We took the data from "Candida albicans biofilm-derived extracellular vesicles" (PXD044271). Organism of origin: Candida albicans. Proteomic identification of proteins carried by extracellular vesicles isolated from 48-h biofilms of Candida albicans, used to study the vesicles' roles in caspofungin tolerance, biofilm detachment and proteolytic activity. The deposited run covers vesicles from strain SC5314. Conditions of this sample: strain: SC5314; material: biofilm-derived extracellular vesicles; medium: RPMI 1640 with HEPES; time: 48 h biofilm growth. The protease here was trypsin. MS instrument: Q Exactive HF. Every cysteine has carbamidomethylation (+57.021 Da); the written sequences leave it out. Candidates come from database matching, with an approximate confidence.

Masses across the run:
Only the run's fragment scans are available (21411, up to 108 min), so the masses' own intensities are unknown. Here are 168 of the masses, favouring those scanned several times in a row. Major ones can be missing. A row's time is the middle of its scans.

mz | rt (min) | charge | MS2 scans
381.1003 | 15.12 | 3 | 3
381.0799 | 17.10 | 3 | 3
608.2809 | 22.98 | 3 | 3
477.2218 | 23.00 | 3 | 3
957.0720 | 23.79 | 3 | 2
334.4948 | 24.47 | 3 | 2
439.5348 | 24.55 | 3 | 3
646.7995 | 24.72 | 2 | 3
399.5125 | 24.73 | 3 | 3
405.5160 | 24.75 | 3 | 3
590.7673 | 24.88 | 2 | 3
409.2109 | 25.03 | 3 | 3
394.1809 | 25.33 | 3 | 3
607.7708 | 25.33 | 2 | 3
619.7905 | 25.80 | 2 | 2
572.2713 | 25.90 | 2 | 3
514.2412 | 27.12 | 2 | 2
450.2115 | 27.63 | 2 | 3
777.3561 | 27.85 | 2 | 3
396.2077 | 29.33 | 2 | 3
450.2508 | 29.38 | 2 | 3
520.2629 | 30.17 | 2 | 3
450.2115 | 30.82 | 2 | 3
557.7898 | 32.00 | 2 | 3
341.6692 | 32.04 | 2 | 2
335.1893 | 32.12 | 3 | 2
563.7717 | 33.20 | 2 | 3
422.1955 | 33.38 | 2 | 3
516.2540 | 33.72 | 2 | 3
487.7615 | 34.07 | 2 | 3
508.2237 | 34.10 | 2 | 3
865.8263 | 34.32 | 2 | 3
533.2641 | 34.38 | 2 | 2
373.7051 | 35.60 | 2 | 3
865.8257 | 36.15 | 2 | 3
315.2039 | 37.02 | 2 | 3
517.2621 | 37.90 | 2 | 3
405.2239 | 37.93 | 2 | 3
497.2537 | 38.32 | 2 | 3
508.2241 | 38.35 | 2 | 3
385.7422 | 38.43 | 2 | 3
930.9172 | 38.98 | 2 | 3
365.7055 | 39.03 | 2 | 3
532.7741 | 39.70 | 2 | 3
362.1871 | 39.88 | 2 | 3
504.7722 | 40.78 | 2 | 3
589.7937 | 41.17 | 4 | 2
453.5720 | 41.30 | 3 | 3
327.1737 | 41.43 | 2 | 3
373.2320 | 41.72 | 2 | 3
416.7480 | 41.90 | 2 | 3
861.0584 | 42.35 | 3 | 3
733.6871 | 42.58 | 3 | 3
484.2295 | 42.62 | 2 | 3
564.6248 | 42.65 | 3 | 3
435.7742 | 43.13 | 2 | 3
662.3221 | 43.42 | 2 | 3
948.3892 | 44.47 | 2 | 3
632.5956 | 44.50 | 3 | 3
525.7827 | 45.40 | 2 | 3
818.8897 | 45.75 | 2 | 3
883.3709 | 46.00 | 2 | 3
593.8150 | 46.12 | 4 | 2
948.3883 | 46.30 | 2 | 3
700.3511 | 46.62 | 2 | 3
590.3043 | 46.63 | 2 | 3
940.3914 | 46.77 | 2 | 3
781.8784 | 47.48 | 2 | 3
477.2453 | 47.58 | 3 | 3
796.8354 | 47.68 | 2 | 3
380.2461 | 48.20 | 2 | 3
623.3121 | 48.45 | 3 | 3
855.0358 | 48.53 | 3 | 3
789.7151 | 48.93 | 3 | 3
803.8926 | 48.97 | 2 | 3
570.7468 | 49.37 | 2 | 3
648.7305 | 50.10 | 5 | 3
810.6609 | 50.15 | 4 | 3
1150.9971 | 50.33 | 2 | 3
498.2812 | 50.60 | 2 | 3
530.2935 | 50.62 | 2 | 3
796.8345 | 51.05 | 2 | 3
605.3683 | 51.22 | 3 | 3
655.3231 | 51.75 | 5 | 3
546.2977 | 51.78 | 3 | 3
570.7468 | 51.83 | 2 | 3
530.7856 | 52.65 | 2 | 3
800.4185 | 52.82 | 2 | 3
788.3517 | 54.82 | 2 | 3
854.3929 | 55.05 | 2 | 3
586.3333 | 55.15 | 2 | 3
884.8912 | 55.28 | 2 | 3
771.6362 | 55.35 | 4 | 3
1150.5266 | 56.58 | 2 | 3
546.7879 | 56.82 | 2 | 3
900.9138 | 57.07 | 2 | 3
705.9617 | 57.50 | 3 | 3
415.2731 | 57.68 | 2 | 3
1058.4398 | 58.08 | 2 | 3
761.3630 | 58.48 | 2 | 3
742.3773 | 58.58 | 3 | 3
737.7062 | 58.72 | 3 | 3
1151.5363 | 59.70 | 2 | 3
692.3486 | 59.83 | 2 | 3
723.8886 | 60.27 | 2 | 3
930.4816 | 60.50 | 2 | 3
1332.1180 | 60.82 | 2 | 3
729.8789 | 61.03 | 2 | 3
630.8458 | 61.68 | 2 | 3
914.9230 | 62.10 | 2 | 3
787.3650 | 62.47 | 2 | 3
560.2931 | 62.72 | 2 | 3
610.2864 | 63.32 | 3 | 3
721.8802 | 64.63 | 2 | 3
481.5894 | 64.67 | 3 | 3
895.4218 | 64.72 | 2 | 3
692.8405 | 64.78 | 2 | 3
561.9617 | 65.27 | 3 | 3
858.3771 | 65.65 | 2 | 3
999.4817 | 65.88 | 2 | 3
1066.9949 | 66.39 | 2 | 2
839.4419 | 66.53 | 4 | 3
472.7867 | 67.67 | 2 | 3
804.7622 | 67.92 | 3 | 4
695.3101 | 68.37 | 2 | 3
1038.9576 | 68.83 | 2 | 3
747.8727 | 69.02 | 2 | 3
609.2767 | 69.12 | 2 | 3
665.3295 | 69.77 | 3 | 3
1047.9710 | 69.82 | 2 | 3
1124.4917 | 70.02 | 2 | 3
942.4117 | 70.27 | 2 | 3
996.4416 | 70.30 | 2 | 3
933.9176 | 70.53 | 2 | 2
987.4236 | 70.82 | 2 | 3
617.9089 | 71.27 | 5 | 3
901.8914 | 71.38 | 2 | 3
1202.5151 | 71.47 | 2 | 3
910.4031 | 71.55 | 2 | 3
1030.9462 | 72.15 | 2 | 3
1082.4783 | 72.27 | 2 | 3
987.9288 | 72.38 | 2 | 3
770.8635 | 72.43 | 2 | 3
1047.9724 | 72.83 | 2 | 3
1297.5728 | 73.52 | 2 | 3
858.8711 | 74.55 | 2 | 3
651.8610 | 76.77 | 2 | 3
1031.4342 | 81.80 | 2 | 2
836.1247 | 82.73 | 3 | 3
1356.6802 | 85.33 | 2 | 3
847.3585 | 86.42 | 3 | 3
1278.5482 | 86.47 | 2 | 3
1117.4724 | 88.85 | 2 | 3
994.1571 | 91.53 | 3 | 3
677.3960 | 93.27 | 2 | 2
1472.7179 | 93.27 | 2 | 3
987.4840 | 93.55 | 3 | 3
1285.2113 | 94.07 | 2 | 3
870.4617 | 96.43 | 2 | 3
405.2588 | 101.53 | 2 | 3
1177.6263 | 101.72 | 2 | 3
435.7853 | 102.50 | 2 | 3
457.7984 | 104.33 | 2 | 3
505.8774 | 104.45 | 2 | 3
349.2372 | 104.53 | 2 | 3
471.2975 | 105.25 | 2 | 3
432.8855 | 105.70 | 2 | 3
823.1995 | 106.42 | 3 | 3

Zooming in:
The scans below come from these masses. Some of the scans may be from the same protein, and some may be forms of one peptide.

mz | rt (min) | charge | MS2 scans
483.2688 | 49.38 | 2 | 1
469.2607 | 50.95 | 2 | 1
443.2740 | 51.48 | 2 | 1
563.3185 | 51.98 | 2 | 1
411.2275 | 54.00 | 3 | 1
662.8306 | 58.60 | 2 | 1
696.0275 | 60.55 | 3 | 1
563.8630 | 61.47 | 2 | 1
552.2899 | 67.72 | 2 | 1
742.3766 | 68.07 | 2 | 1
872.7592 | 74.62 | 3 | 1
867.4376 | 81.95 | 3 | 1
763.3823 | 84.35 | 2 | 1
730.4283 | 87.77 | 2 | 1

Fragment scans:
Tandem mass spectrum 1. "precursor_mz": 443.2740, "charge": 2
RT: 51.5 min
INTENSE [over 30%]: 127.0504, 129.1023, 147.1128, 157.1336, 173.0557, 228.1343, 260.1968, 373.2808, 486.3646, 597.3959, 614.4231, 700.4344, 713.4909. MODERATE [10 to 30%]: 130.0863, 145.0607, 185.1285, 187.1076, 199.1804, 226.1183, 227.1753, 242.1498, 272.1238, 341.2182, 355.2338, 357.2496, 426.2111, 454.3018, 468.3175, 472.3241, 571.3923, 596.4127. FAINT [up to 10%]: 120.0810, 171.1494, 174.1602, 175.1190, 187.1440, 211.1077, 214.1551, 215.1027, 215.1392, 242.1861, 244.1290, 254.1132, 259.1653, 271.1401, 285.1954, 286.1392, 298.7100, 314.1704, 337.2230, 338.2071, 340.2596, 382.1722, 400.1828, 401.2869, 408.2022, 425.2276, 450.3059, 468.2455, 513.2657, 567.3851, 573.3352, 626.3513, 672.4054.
Assigned peaks: y1 +K 147.1128 | y2 +L 260.1968 | y3 +L 373.2808 | y4 +L 486.3646 | y5 +Q 614.4231 | y6 +V 713.4909 | y6++ 357.2496 | b2 +GD 173.0557 | b3 +V 272.1238 | b4 +Q 400.1828 | b5 +L 513.2657 | b6 +L 626.3513 | y1-H2O 129.1023 | y1-NH3 130.0863 | y2-H2O 242.1861 | y5-NH3 597.3959 | b3-H2O 254.1132 | b4-H2O 382.1722 | a2 145.0607 | a3 244.1290 | internal DV-CO 187.1076 | internal LL-CO 199.1804 | internal QL-CO 214.1551 | internal DV 215.1027 | internal LL 227.1753 | internal VQ 228.1343 | internal QL 242.1498 | internal LLL 340.2596 | internal VQL 341.2182 | internal QLL 355.2338 | internal VQLL 454.3018 | internal QLLL 468.3175
Possible identities:
  GDVQLLLK (prob. 0.98)
From: Oleate-induced peroxisomal protein POX18 (CAALFM_C301420CA, Q5AJ84)

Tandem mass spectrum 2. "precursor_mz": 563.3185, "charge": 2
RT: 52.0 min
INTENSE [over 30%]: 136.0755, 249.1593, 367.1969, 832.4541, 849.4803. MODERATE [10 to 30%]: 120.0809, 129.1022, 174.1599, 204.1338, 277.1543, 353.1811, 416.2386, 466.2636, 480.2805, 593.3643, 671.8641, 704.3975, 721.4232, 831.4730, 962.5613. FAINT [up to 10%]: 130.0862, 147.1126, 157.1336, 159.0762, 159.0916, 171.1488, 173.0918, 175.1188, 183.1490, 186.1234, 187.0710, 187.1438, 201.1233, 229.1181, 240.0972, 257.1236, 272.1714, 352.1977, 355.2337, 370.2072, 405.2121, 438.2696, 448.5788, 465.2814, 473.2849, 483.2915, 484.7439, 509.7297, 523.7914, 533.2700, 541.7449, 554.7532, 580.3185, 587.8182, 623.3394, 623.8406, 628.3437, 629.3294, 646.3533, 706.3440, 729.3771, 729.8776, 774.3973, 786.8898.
Assigned peaks: y1 +K 147.1126 | y2 +G 204.1338 | y3 +Y 367.1969 | y4 +L 480.2805 | y5 +L 593.3643 | y6 +Q 721.4232 | y7 +Q 849.4803 | y8 +I 962.5613 | b2 +YI 277.1543 | b3 +Q 405.2121 | b4 +Q 533.2700 | b5 +L 646.3533 | y1-H2O 129.1022 | y1-NH3 130.0862 | y2-H2O 186.1234 | y6-NH3 704.3975 | y7-NH3 832.4541 | b5-H2O 628.3437 | b5-NH3 629.3294 | a2 249.1593 | internal QQ 257.1236 | internal QLL 355.2337 | internal IQQ 370.2072 | internal IQQL 483.2915 | immonium Y 136.0755
Possible identities:
  YIQQLLYGK (prob. 0.99)
From: Proteasome subunit beta (PRE7, A0A1D8PLK1)

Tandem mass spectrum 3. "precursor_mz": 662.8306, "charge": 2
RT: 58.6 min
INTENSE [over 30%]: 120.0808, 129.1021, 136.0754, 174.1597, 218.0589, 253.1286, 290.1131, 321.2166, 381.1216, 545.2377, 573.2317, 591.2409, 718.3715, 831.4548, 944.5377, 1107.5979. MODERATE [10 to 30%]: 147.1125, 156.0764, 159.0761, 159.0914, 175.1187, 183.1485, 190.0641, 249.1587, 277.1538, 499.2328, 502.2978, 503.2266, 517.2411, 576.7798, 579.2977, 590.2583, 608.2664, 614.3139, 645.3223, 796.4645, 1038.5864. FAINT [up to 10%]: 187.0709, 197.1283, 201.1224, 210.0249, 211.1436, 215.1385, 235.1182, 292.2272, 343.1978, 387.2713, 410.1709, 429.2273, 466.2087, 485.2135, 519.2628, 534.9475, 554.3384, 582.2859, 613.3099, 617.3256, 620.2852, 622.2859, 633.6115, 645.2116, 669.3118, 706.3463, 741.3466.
Assigned peaks: y1 +R 175.1187 | y3 +VI 387.2713 | y4 +D 502.2978 | y5 +D 617.3256 | y6 +T 718.3715 | y7 +I 831.4548 | y8 +L 944.5377 | y9 +Y 1107.5979 | b2 +GC 218.0589 | b3 +Y 381.1216 | a2 190.0641 | immonium Y 136.0754
Possible identities:
  GCYLITDDVIR (prob. 0.99)
From: Secondary thiamine-phosphate synthase enzyme (CAALFM_C103240WA, A0A1D8PD02)

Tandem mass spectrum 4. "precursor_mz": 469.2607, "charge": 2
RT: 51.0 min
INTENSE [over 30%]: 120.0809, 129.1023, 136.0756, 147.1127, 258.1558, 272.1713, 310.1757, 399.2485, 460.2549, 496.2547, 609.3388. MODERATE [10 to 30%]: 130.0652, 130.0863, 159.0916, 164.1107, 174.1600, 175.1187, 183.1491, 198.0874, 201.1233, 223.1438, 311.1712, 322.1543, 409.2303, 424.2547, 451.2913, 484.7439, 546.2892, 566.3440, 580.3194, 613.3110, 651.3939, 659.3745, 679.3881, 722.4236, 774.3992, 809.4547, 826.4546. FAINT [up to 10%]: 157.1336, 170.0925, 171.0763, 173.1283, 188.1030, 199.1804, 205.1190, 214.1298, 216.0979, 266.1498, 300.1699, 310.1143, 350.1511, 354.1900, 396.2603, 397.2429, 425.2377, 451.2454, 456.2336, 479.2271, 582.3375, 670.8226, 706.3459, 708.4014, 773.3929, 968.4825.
Assigned peaks: y1 +K 147.1127 | y2 +Y 310.1757 | y3 +W 496.2547 | y4 +I 609.3388 | y5 +L 722.4236 | y6 +S 809.4547 | b2 +QS 216.0979 | y1-H2O 129.1023 | y1-NH3 130.0863 | y3-NH3 479.2271 | b2-H2O 198.0874 | b3-H2O 311.1712 | b4-H2O 424.2547 | b4-NH3 425.2377 | b6-H2O 773.3929 | a2 188.1030 | parent-H2O++ 460.2549 | internal SL-CO 173.1283 | internal SL 201.1233 | internal IW 300.1699 | internal WY-CO 322.1543 | internal WY 350.1511 | immonium Y 136.0756 | immonium W 159.0916
Possible identities:
  QSLIWYK (prob. 0.99)
From: Proteasome subunit beta (PRE7, A0A1D8PLK1)

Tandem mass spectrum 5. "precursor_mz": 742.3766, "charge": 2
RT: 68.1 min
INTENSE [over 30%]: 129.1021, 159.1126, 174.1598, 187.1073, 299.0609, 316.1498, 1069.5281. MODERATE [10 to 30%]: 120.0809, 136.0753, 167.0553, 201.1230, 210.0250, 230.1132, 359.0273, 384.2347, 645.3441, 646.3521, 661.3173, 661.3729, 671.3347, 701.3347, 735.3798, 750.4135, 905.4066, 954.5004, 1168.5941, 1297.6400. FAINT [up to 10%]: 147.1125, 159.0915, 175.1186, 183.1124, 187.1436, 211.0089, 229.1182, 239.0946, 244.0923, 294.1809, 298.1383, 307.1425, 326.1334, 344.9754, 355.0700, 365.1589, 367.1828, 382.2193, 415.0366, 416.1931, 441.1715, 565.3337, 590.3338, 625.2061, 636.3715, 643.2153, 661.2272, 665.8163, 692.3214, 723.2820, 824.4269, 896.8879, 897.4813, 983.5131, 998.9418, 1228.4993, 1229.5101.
Assigned peaks: y1 +K 147.1125 | y2 +F 294.1809 | y5 +SAL 565.3337 | y6 +A 636.3715 | y7 +N 750.4135 | y8 +F 897.4813 | y9 +G 954.5004 | y10 +D 1069.5281 | y11 +V 1168.5941 | y12 +E 1297.6400 | b2 +SV 187.1073 | b3 +E 316.1498 | y1-H2O 129.1021 | b3-H2O 298.1383 | a2 159.1126 | internal ASA 230.1132 | immonium F 120.0809
Possible identities:
  SVEVDGFNASALFK (prob. 0.99)
From: Oleate-induced peroxisomal protein POX18 (CAALFM_C301420CA, Q5AJ84)

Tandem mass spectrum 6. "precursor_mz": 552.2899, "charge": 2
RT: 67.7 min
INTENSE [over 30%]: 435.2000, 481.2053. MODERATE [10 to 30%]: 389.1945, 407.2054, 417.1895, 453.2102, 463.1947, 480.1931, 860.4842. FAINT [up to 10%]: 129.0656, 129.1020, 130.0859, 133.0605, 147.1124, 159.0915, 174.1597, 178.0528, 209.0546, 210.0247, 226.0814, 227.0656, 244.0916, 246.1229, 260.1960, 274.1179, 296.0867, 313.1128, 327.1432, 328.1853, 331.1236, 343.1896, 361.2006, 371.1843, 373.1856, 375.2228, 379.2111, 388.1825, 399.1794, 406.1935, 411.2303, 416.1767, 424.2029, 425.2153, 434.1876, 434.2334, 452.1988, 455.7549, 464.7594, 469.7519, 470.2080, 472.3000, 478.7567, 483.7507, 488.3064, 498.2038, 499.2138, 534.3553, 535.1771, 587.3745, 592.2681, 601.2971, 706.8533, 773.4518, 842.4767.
Assigned peaks: y1 +K 147.1124 | y2 +L 260.1960 | y3 +D 375.2228 | y4 +L 488.3064 | y5 +V 587.3745 | y6 +W 773.4518 | y7 +S 860.4842 | b2 +DQ 244.0916 | b3 +S 331.1236 | y1-H2O 129.1020 | y1-NH3 130.0859 | y7-H2O 842.4767 | b2-H2O 226.0814 | b2-NH3 227.0656 | b3-H2O 313.1128 | internal VLD 328.1853 | internal SWV 373.1856 | immonium W 159.0915
Possible identities:
  DQSWVLDLK (prob. 0.99)
From: Oleate-induced peroxisomal protein POX18 (CAALFM_C301420CA, Q5AJ84)

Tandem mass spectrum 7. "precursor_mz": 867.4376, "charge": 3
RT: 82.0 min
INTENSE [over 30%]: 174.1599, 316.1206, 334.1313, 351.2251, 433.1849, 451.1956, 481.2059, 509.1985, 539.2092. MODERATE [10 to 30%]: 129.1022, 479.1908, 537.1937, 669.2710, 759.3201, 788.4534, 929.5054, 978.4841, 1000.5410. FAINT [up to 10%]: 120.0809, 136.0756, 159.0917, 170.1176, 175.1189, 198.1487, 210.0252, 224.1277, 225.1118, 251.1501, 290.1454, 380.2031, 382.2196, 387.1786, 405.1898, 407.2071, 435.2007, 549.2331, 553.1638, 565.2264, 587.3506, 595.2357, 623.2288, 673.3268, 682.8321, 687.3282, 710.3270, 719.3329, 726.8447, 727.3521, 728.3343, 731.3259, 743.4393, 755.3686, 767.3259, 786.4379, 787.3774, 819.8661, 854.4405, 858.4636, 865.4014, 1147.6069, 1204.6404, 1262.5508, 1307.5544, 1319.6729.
Assigned peaks: y1 +R 175.1189 | y2 +D 290.1454 | y5 +ALI 587.3506 | y7 +GV 743.4393 | y8 +D 858.4636 | y9 +A 929.5054 | y10 +A 1000.5410 | y11 +F 1147.6069 | y12 +G 1204.6404 | b2 +IH 251.1501 | b8 865.4014 | b9 +L 978.4841 | b14++ 726.8447 | immonium F 120.0809 | b14++ iso1 727.3521
Possible identities:
  IHDVGDDILMTANGFAADGVALIDR via the M+1 peak (prob. 0.85)
  something unlisted (prob. 0.15)
From: Proteasome subunit beta (PRE7, A0A1D8PLK1)

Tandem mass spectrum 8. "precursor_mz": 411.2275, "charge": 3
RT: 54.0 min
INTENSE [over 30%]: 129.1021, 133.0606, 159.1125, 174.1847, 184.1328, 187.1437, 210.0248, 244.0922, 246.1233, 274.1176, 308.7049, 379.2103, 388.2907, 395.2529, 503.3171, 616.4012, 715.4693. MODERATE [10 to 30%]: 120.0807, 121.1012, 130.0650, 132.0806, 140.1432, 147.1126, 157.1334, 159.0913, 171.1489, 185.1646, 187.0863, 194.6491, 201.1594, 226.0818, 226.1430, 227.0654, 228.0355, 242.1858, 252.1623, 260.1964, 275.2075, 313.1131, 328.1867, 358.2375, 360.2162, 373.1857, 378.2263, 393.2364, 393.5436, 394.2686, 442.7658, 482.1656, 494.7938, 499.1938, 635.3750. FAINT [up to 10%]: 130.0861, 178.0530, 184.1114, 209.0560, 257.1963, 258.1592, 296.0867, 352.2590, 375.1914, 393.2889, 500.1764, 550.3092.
Against scan 6, the neutral mass is about 128.10 Da heavier. Shared peaks include scan 6's b2 and y1. Moved by the same mass: scan 6's y2 to 388.2907 (y3 here), y3 to 503.3171 (y4 here), y4 to 616.4012 (y5 here), y5 to 715.4693 (y6 here).
Assigned peaks: y1 +K 147.1126 | y2 +K 275.2075 | y3 +L 388.2907 | y3++ 194.6491 | y4 +D 503.3171 | y4++ 252.1623 | y5 +L 616.4012 | y5++ 308.7049 | y6 +V 715.4693 | y6++ 358.2375 | y8++ +SW 494.7938 | b2 +DQ 244.0922 | y1-H2O 129.1021 | y1-NH3 130.0861 | y2-H2O 257.1963 | y7-NH3++ 442.7658 | y9-NH3++ 550.3092 | b2-H2O 226.0818 | b2-NH3 227.0654 | b3-H2O 313.1131 | b4-H2O 499.1938 | b4-NH3 500.1764 | internal VLD 328.1867 | internal SWV 373.1857 | immonium W 159.0913
Possible identities:
  DQSWVLDLKK (prob. 0.99)
From: Oleate-induced peroxisomal protein POX18 (CAALFM_C301420CA, Q5AJ84)

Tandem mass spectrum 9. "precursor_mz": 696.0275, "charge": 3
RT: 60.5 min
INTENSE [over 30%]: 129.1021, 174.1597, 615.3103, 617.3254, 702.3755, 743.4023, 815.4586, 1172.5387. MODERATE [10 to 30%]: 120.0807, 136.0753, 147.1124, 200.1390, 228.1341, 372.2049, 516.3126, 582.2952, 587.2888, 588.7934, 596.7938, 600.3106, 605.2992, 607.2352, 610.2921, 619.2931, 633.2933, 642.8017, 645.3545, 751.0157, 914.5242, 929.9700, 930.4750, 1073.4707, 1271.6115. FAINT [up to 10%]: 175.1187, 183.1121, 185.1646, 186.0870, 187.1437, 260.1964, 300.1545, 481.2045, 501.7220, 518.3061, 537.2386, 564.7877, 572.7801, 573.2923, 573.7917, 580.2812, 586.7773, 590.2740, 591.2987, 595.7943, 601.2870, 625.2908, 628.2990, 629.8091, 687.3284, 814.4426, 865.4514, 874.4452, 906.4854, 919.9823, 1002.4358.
Assigned peaks: y1 +R 175.1187 | y4 +LVE 516.3126 | y5 +E 645.3545 | y6 +G 702.3755 | y7 +I 815.4586 | y8 +V 914.5242 | y16++ 865.4514 | y17++ +E 929.9700 | b2 +NL 228.1341 | b9 1002.4358 | b9++ 501.7220 | b10 +A 1073.4707 | b10++ 537.2386 | b11 +V 1172.5387 | b11++ 586.7773 | b12 +V 1271.6115 | a2 200.1390 | internal IGE 300.1545 | y17++ iso1 930.4750
Possible identities:
  NLEESGEKDAVVIGELVER (prob. 0.99)
From: Bifunctional aminoimidazole ribotide synthase/glycinamide ribotide synthase (ADE5:7, A0A1D8PE67)

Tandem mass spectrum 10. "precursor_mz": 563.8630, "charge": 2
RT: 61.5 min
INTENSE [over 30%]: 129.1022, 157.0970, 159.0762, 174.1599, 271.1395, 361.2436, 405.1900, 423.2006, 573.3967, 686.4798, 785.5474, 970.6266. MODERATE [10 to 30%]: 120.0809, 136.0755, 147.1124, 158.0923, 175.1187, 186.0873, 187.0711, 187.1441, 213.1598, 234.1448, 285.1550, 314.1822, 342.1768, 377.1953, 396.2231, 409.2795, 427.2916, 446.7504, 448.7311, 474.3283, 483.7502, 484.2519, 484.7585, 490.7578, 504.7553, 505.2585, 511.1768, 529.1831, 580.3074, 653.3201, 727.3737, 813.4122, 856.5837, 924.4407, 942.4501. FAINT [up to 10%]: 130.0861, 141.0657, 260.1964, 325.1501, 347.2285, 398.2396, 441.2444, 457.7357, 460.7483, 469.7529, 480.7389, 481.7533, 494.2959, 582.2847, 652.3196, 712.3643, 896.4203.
Assigned peaks: y1 +K 147.1124 | y2 +L 260.1964 | y3 +T 361.2436 | y4 +I 474.3283 | y5 +V 573.3967 | y6 +I 686.4798 | y7 +V 785.5474 | y8 +A 856.5837 | y9 +N 970.6266 | b2 +GV 157.0970 | b3 +N 271.1395 | b4 +A 342.1768 | b5 +V 441.2444 | y1-NH3 130.0861 | b4-NH3 325.1501 | a2 129.1022 | a4 314.1822 | internal NA-CO 158.0923 | internal NA 186.0873 | internal VI 213.1598 | internal VNA 285.1550 | internal NAVI 398.2396 | internal IVIT 427.2916
Possible identities:
  GVNAVIVITLK (prob. 0.99)
From: Oleate-induced peroxisomal protein POX18 (CAALFM_C301420CA, Q5AJ84)

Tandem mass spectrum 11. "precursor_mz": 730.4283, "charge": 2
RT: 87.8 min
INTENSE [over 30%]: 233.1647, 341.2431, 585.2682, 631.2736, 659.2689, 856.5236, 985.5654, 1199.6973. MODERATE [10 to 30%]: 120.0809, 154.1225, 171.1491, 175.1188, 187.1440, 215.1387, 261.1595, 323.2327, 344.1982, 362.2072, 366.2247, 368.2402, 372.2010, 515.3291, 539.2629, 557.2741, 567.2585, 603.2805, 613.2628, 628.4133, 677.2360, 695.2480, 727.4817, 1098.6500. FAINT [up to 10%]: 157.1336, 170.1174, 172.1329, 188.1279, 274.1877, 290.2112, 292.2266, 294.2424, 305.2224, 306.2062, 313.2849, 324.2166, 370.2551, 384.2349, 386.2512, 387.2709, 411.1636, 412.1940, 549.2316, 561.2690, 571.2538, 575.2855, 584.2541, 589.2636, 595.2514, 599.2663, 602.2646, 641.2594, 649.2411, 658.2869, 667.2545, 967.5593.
Assigned peaks: y1 +R 175.1188 | y2 +V 274.1877 | y3 +L 387.2709 | y4 +Q 515.3291 | y5 +I 628.4133 | y6 +V 727.4817 | y7 +E 856.5236 | y8 +E 985.5654 | y9 +L 1098.6500 | y10 +T 1199.6973 | b2 +FL 261.1595 | b3 +T 362.2072 | y8-H2O 967.5593 | b3-H2O 344.1982 | a2 233.1647 | immonium F 120.0809
Possible identities:
  FLTLEEVIQLVR (prob. 0.99)
From: Proteasome subunit beta (PRE7, A0A1D8PLK1)

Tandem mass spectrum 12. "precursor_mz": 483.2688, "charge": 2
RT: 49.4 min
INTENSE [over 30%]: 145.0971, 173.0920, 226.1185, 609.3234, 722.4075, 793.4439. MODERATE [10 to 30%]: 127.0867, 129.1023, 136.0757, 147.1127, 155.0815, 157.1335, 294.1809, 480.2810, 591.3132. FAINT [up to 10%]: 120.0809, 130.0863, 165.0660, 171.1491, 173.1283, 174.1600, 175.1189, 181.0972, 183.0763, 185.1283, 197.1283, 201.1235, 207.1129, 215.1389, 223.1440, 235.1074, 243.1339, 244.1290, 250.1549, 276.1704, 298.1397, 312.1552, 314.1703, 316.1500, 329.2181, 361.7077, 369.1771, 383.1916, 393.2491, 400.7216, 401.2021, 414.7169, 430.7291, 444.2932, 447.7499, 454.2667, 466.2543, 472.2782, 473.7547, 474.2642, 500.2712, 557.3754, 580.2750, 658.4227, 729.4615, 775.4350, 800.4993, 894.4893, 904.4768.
Assigned peaks: y1 +K 147.1127 | y2 +F 294.1809 | y3 +V 393.2491 | y4 +S 480.2810 | y5 +E 609.3234 | y6 +I 722.4075 | y6++ 361.7077 | y7 +A 793.4439 | y8 +T 894.4893 | y8++ 447.7499 | b2 +AT 173.0920 | b3 +A 244.1290 | y1-H2O 129.1023 | y1-NH3 130.0863 | y2-H2O 276.1704 | y5-H2O 591.3132 | y7-H2O 775.4350 | b2-H2O 155.0815 | b3-H2O 226.1185 | a2 145.0971 | parent-H2O++ 474.2642 | internal AI-CO 157.1335 | internal AI 185.1283 | internal IE-CO 215.1389 | internal IE 243.1339 | internal ESV-H2O 298.1397 | internal AIE 314.1703 | internal ESV 316.1500 | internal AIES 401.2021 | immonium F 120.0809
Possible identities:
  ATAIESVFK (prob. 0.99)
From: Oleate-induced peroxisomal protein POX18 (CAALFM_C301420CA, Q5AJ84)

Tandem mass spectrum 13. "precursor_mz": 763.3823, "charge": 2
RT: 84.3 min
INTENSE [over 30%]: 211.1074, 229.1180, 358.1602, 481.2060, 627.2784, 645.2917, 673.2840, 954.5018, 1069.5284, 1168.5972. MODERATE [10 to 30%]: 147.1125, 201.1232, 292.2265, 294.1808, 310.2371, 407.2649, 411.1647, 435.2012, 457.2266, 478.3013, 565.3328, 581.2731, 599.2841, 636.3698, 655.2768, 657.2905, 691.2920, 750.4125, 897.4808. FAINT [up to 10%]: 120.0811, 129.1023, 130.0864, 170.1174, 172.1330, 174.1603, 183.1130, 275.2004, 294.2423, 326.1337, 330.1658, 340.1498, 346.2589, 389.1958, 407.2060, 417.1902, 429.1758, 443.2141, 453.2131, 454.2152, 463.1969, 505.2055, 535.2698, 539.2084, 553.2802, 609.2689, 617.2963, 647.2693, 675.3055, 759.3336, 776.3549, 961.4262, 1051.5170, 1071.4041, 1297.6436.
Compared with scan 5, this peptide measures about 42.01 Da heavier. The peaks in common include scan 5's y5, y6, y7, y8, y9, y10, y11 and y12. Shifted by that mass: that scan's b2 to 229.1180, b3 to 358.1602.
Assigned peaks: y1 +K 147.1125 | y2 +F 294.1808 | y3 +L 407.2649 | y4 +A 478.3013 | y5 +S 565.3328 | y6 +A 636.3698 | y7 +N 750.4125 | y8 +F 897.4808 | y9 +G 954.5018 | y10 +D 1069.5284 | y10++ 535.2698 | y11 +V 1168.5972 | y12 +E 1297.6436 | b2 +(+42.01)-SV 229.1180 | b3 +E 358.1602 | b4 +V 457.2266 | b9 961.4262 | y1-H2O 129.1023 | y1-NH3 130.0864 | y10-H2O 1051.5170 | b2-H2O 211.1074 | b3-H2O 340.1498 | a2 201.1232 | a3 330.1658 | internal VEVD 443.2141 | immonium F 120.0811
Possible identities:
  (+42.01)-SVEVDGFNASALFK (prob. 0.99)
From: Oleate-induced peroxisomal protein POX18 (CAALFM_C301420CA, Q5AJ84)

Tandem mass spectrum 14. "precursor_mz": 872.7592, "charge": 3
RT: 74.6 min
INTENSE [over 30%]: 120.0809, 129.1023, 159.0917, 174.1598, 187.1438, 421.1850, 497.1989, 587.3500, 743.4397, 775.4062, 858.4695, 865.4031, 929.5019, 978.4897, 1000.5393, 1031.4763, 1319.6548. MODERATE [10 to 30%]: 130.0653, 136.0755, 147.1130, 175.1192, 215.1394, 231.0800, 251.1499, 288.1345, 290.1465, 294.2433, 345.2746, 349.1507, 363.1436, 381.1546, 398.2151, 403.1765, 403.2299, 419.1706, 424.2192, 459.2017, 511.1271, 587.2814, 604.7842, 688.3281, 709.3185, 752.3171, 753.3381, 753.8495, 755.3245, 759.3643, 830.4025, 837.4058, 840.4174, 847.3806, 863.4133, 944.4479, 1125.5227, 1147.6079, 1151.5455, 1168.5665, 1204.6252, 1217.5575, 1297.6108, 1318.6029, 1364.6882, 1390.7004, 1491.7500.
Assigned peaks: y1 +R 175.1192 | y2 +D 290.1465 | y3 +I 403.2299 | y5 +AL 587.3500 | y7 +GV 743.4397 | y8 +D 858.4695 | y9 +A 929.5019 | y10 +A 1000.5393 | y11 +F 1147.6079 | y12 +G 1204.6252 | y13 +N(+0.98) 1319.6548 | y14 +A 1390.7004 | y15 +T 1491.7500 | b2 +IH 251.1499 | b7 752.3171 | b8 +I 865.4031 | b9 +L 978.4897 | b10 +M(+15.99) 1125.5227 | b12 +TA 1297.6108 | b11-H2O++ 604.7842 | a8 837.4058 | immonium F 120.0809
Possible identities:
  IHDVGDDILM(+15.99)TAN(+0.98)GFAADGVALIDR (prob. 0.90)
From: Proteasome subunit beta (PRE7, A0A1D8PLK1)

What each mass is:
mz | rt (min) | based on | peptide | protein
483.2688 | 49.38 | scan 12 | ATAIESVFK | Oleate-induced peroxisomal protein POX18 (Q5AJ84)
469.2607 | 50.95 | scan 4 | QSLIWYK | PRE7
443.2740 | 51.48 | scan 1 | GDVQLLLK | Oleate-induced peroxisomal protein POX18 (Q5AJ84)
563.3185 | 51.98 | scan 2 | YIQQLLYGK | PRE7
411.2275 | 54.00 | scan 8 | DQSWVLDLKK | Oleate-induced peroxisomal protein POX18 (Q5AJ84)
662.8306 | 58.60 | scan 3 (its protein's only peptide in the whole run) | GCYLITDDVIR | Secondary thiamine-phosphate synthase enzyme (A0A1D8PD02) (rests on one peptide)
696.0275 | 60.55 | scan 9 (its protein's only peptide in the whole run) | NLEESGEKDAVVIGELVER | ADE5:7 (rests on one peptide)
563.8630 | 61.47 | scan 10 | GVNAVIVITLK | Oleate-induced peroxisomal protein POX18 (Q5AJ84)
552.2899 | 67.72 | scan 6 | DQSWVLDLK | Oleate-induced peroxisomal protein POX18 (Q5AJ84)
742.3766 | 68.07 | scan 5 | SVEVDGFNASALFK | Oleate-induced peroxisomal protein POX18 (Q5AJ84)
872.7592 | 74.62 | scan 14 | IHDVGDDILM(+15.99)TAN(+0.98)GFAADGVALIDR | PRE7
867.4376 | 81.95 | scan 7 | IHDVGDDILMTANGFAADGVALIDR via the M+1 peak | PRE7
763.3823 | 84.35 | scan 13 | (+42.01)-SVEVDGFNASALFK | Oleate-induced peroxisomal protein POX18 (Q5AJ84)
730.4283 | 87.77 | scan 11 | FLTLEEVIQLVR | PRE7

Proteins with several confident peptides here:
- Scans 1, 5, 6, 8, 10, 12 and 13: 6 peptides of Oleate-induced peroxisomal protein POX18 (CAALFM_C301420CA, Q5AJ84). These scans cover residues 2-15, 33-43, 49-58, 72-79 and 111-119 of its 127 residues.
- Scans 2, 4, 7, 11 and 14: 4 peptides of Proteasome subunit beta (PRE7, A0A1D8PLK1). These scans cover residues 66-90, 93-99, 115-123 and 197-208 of its 245 residues.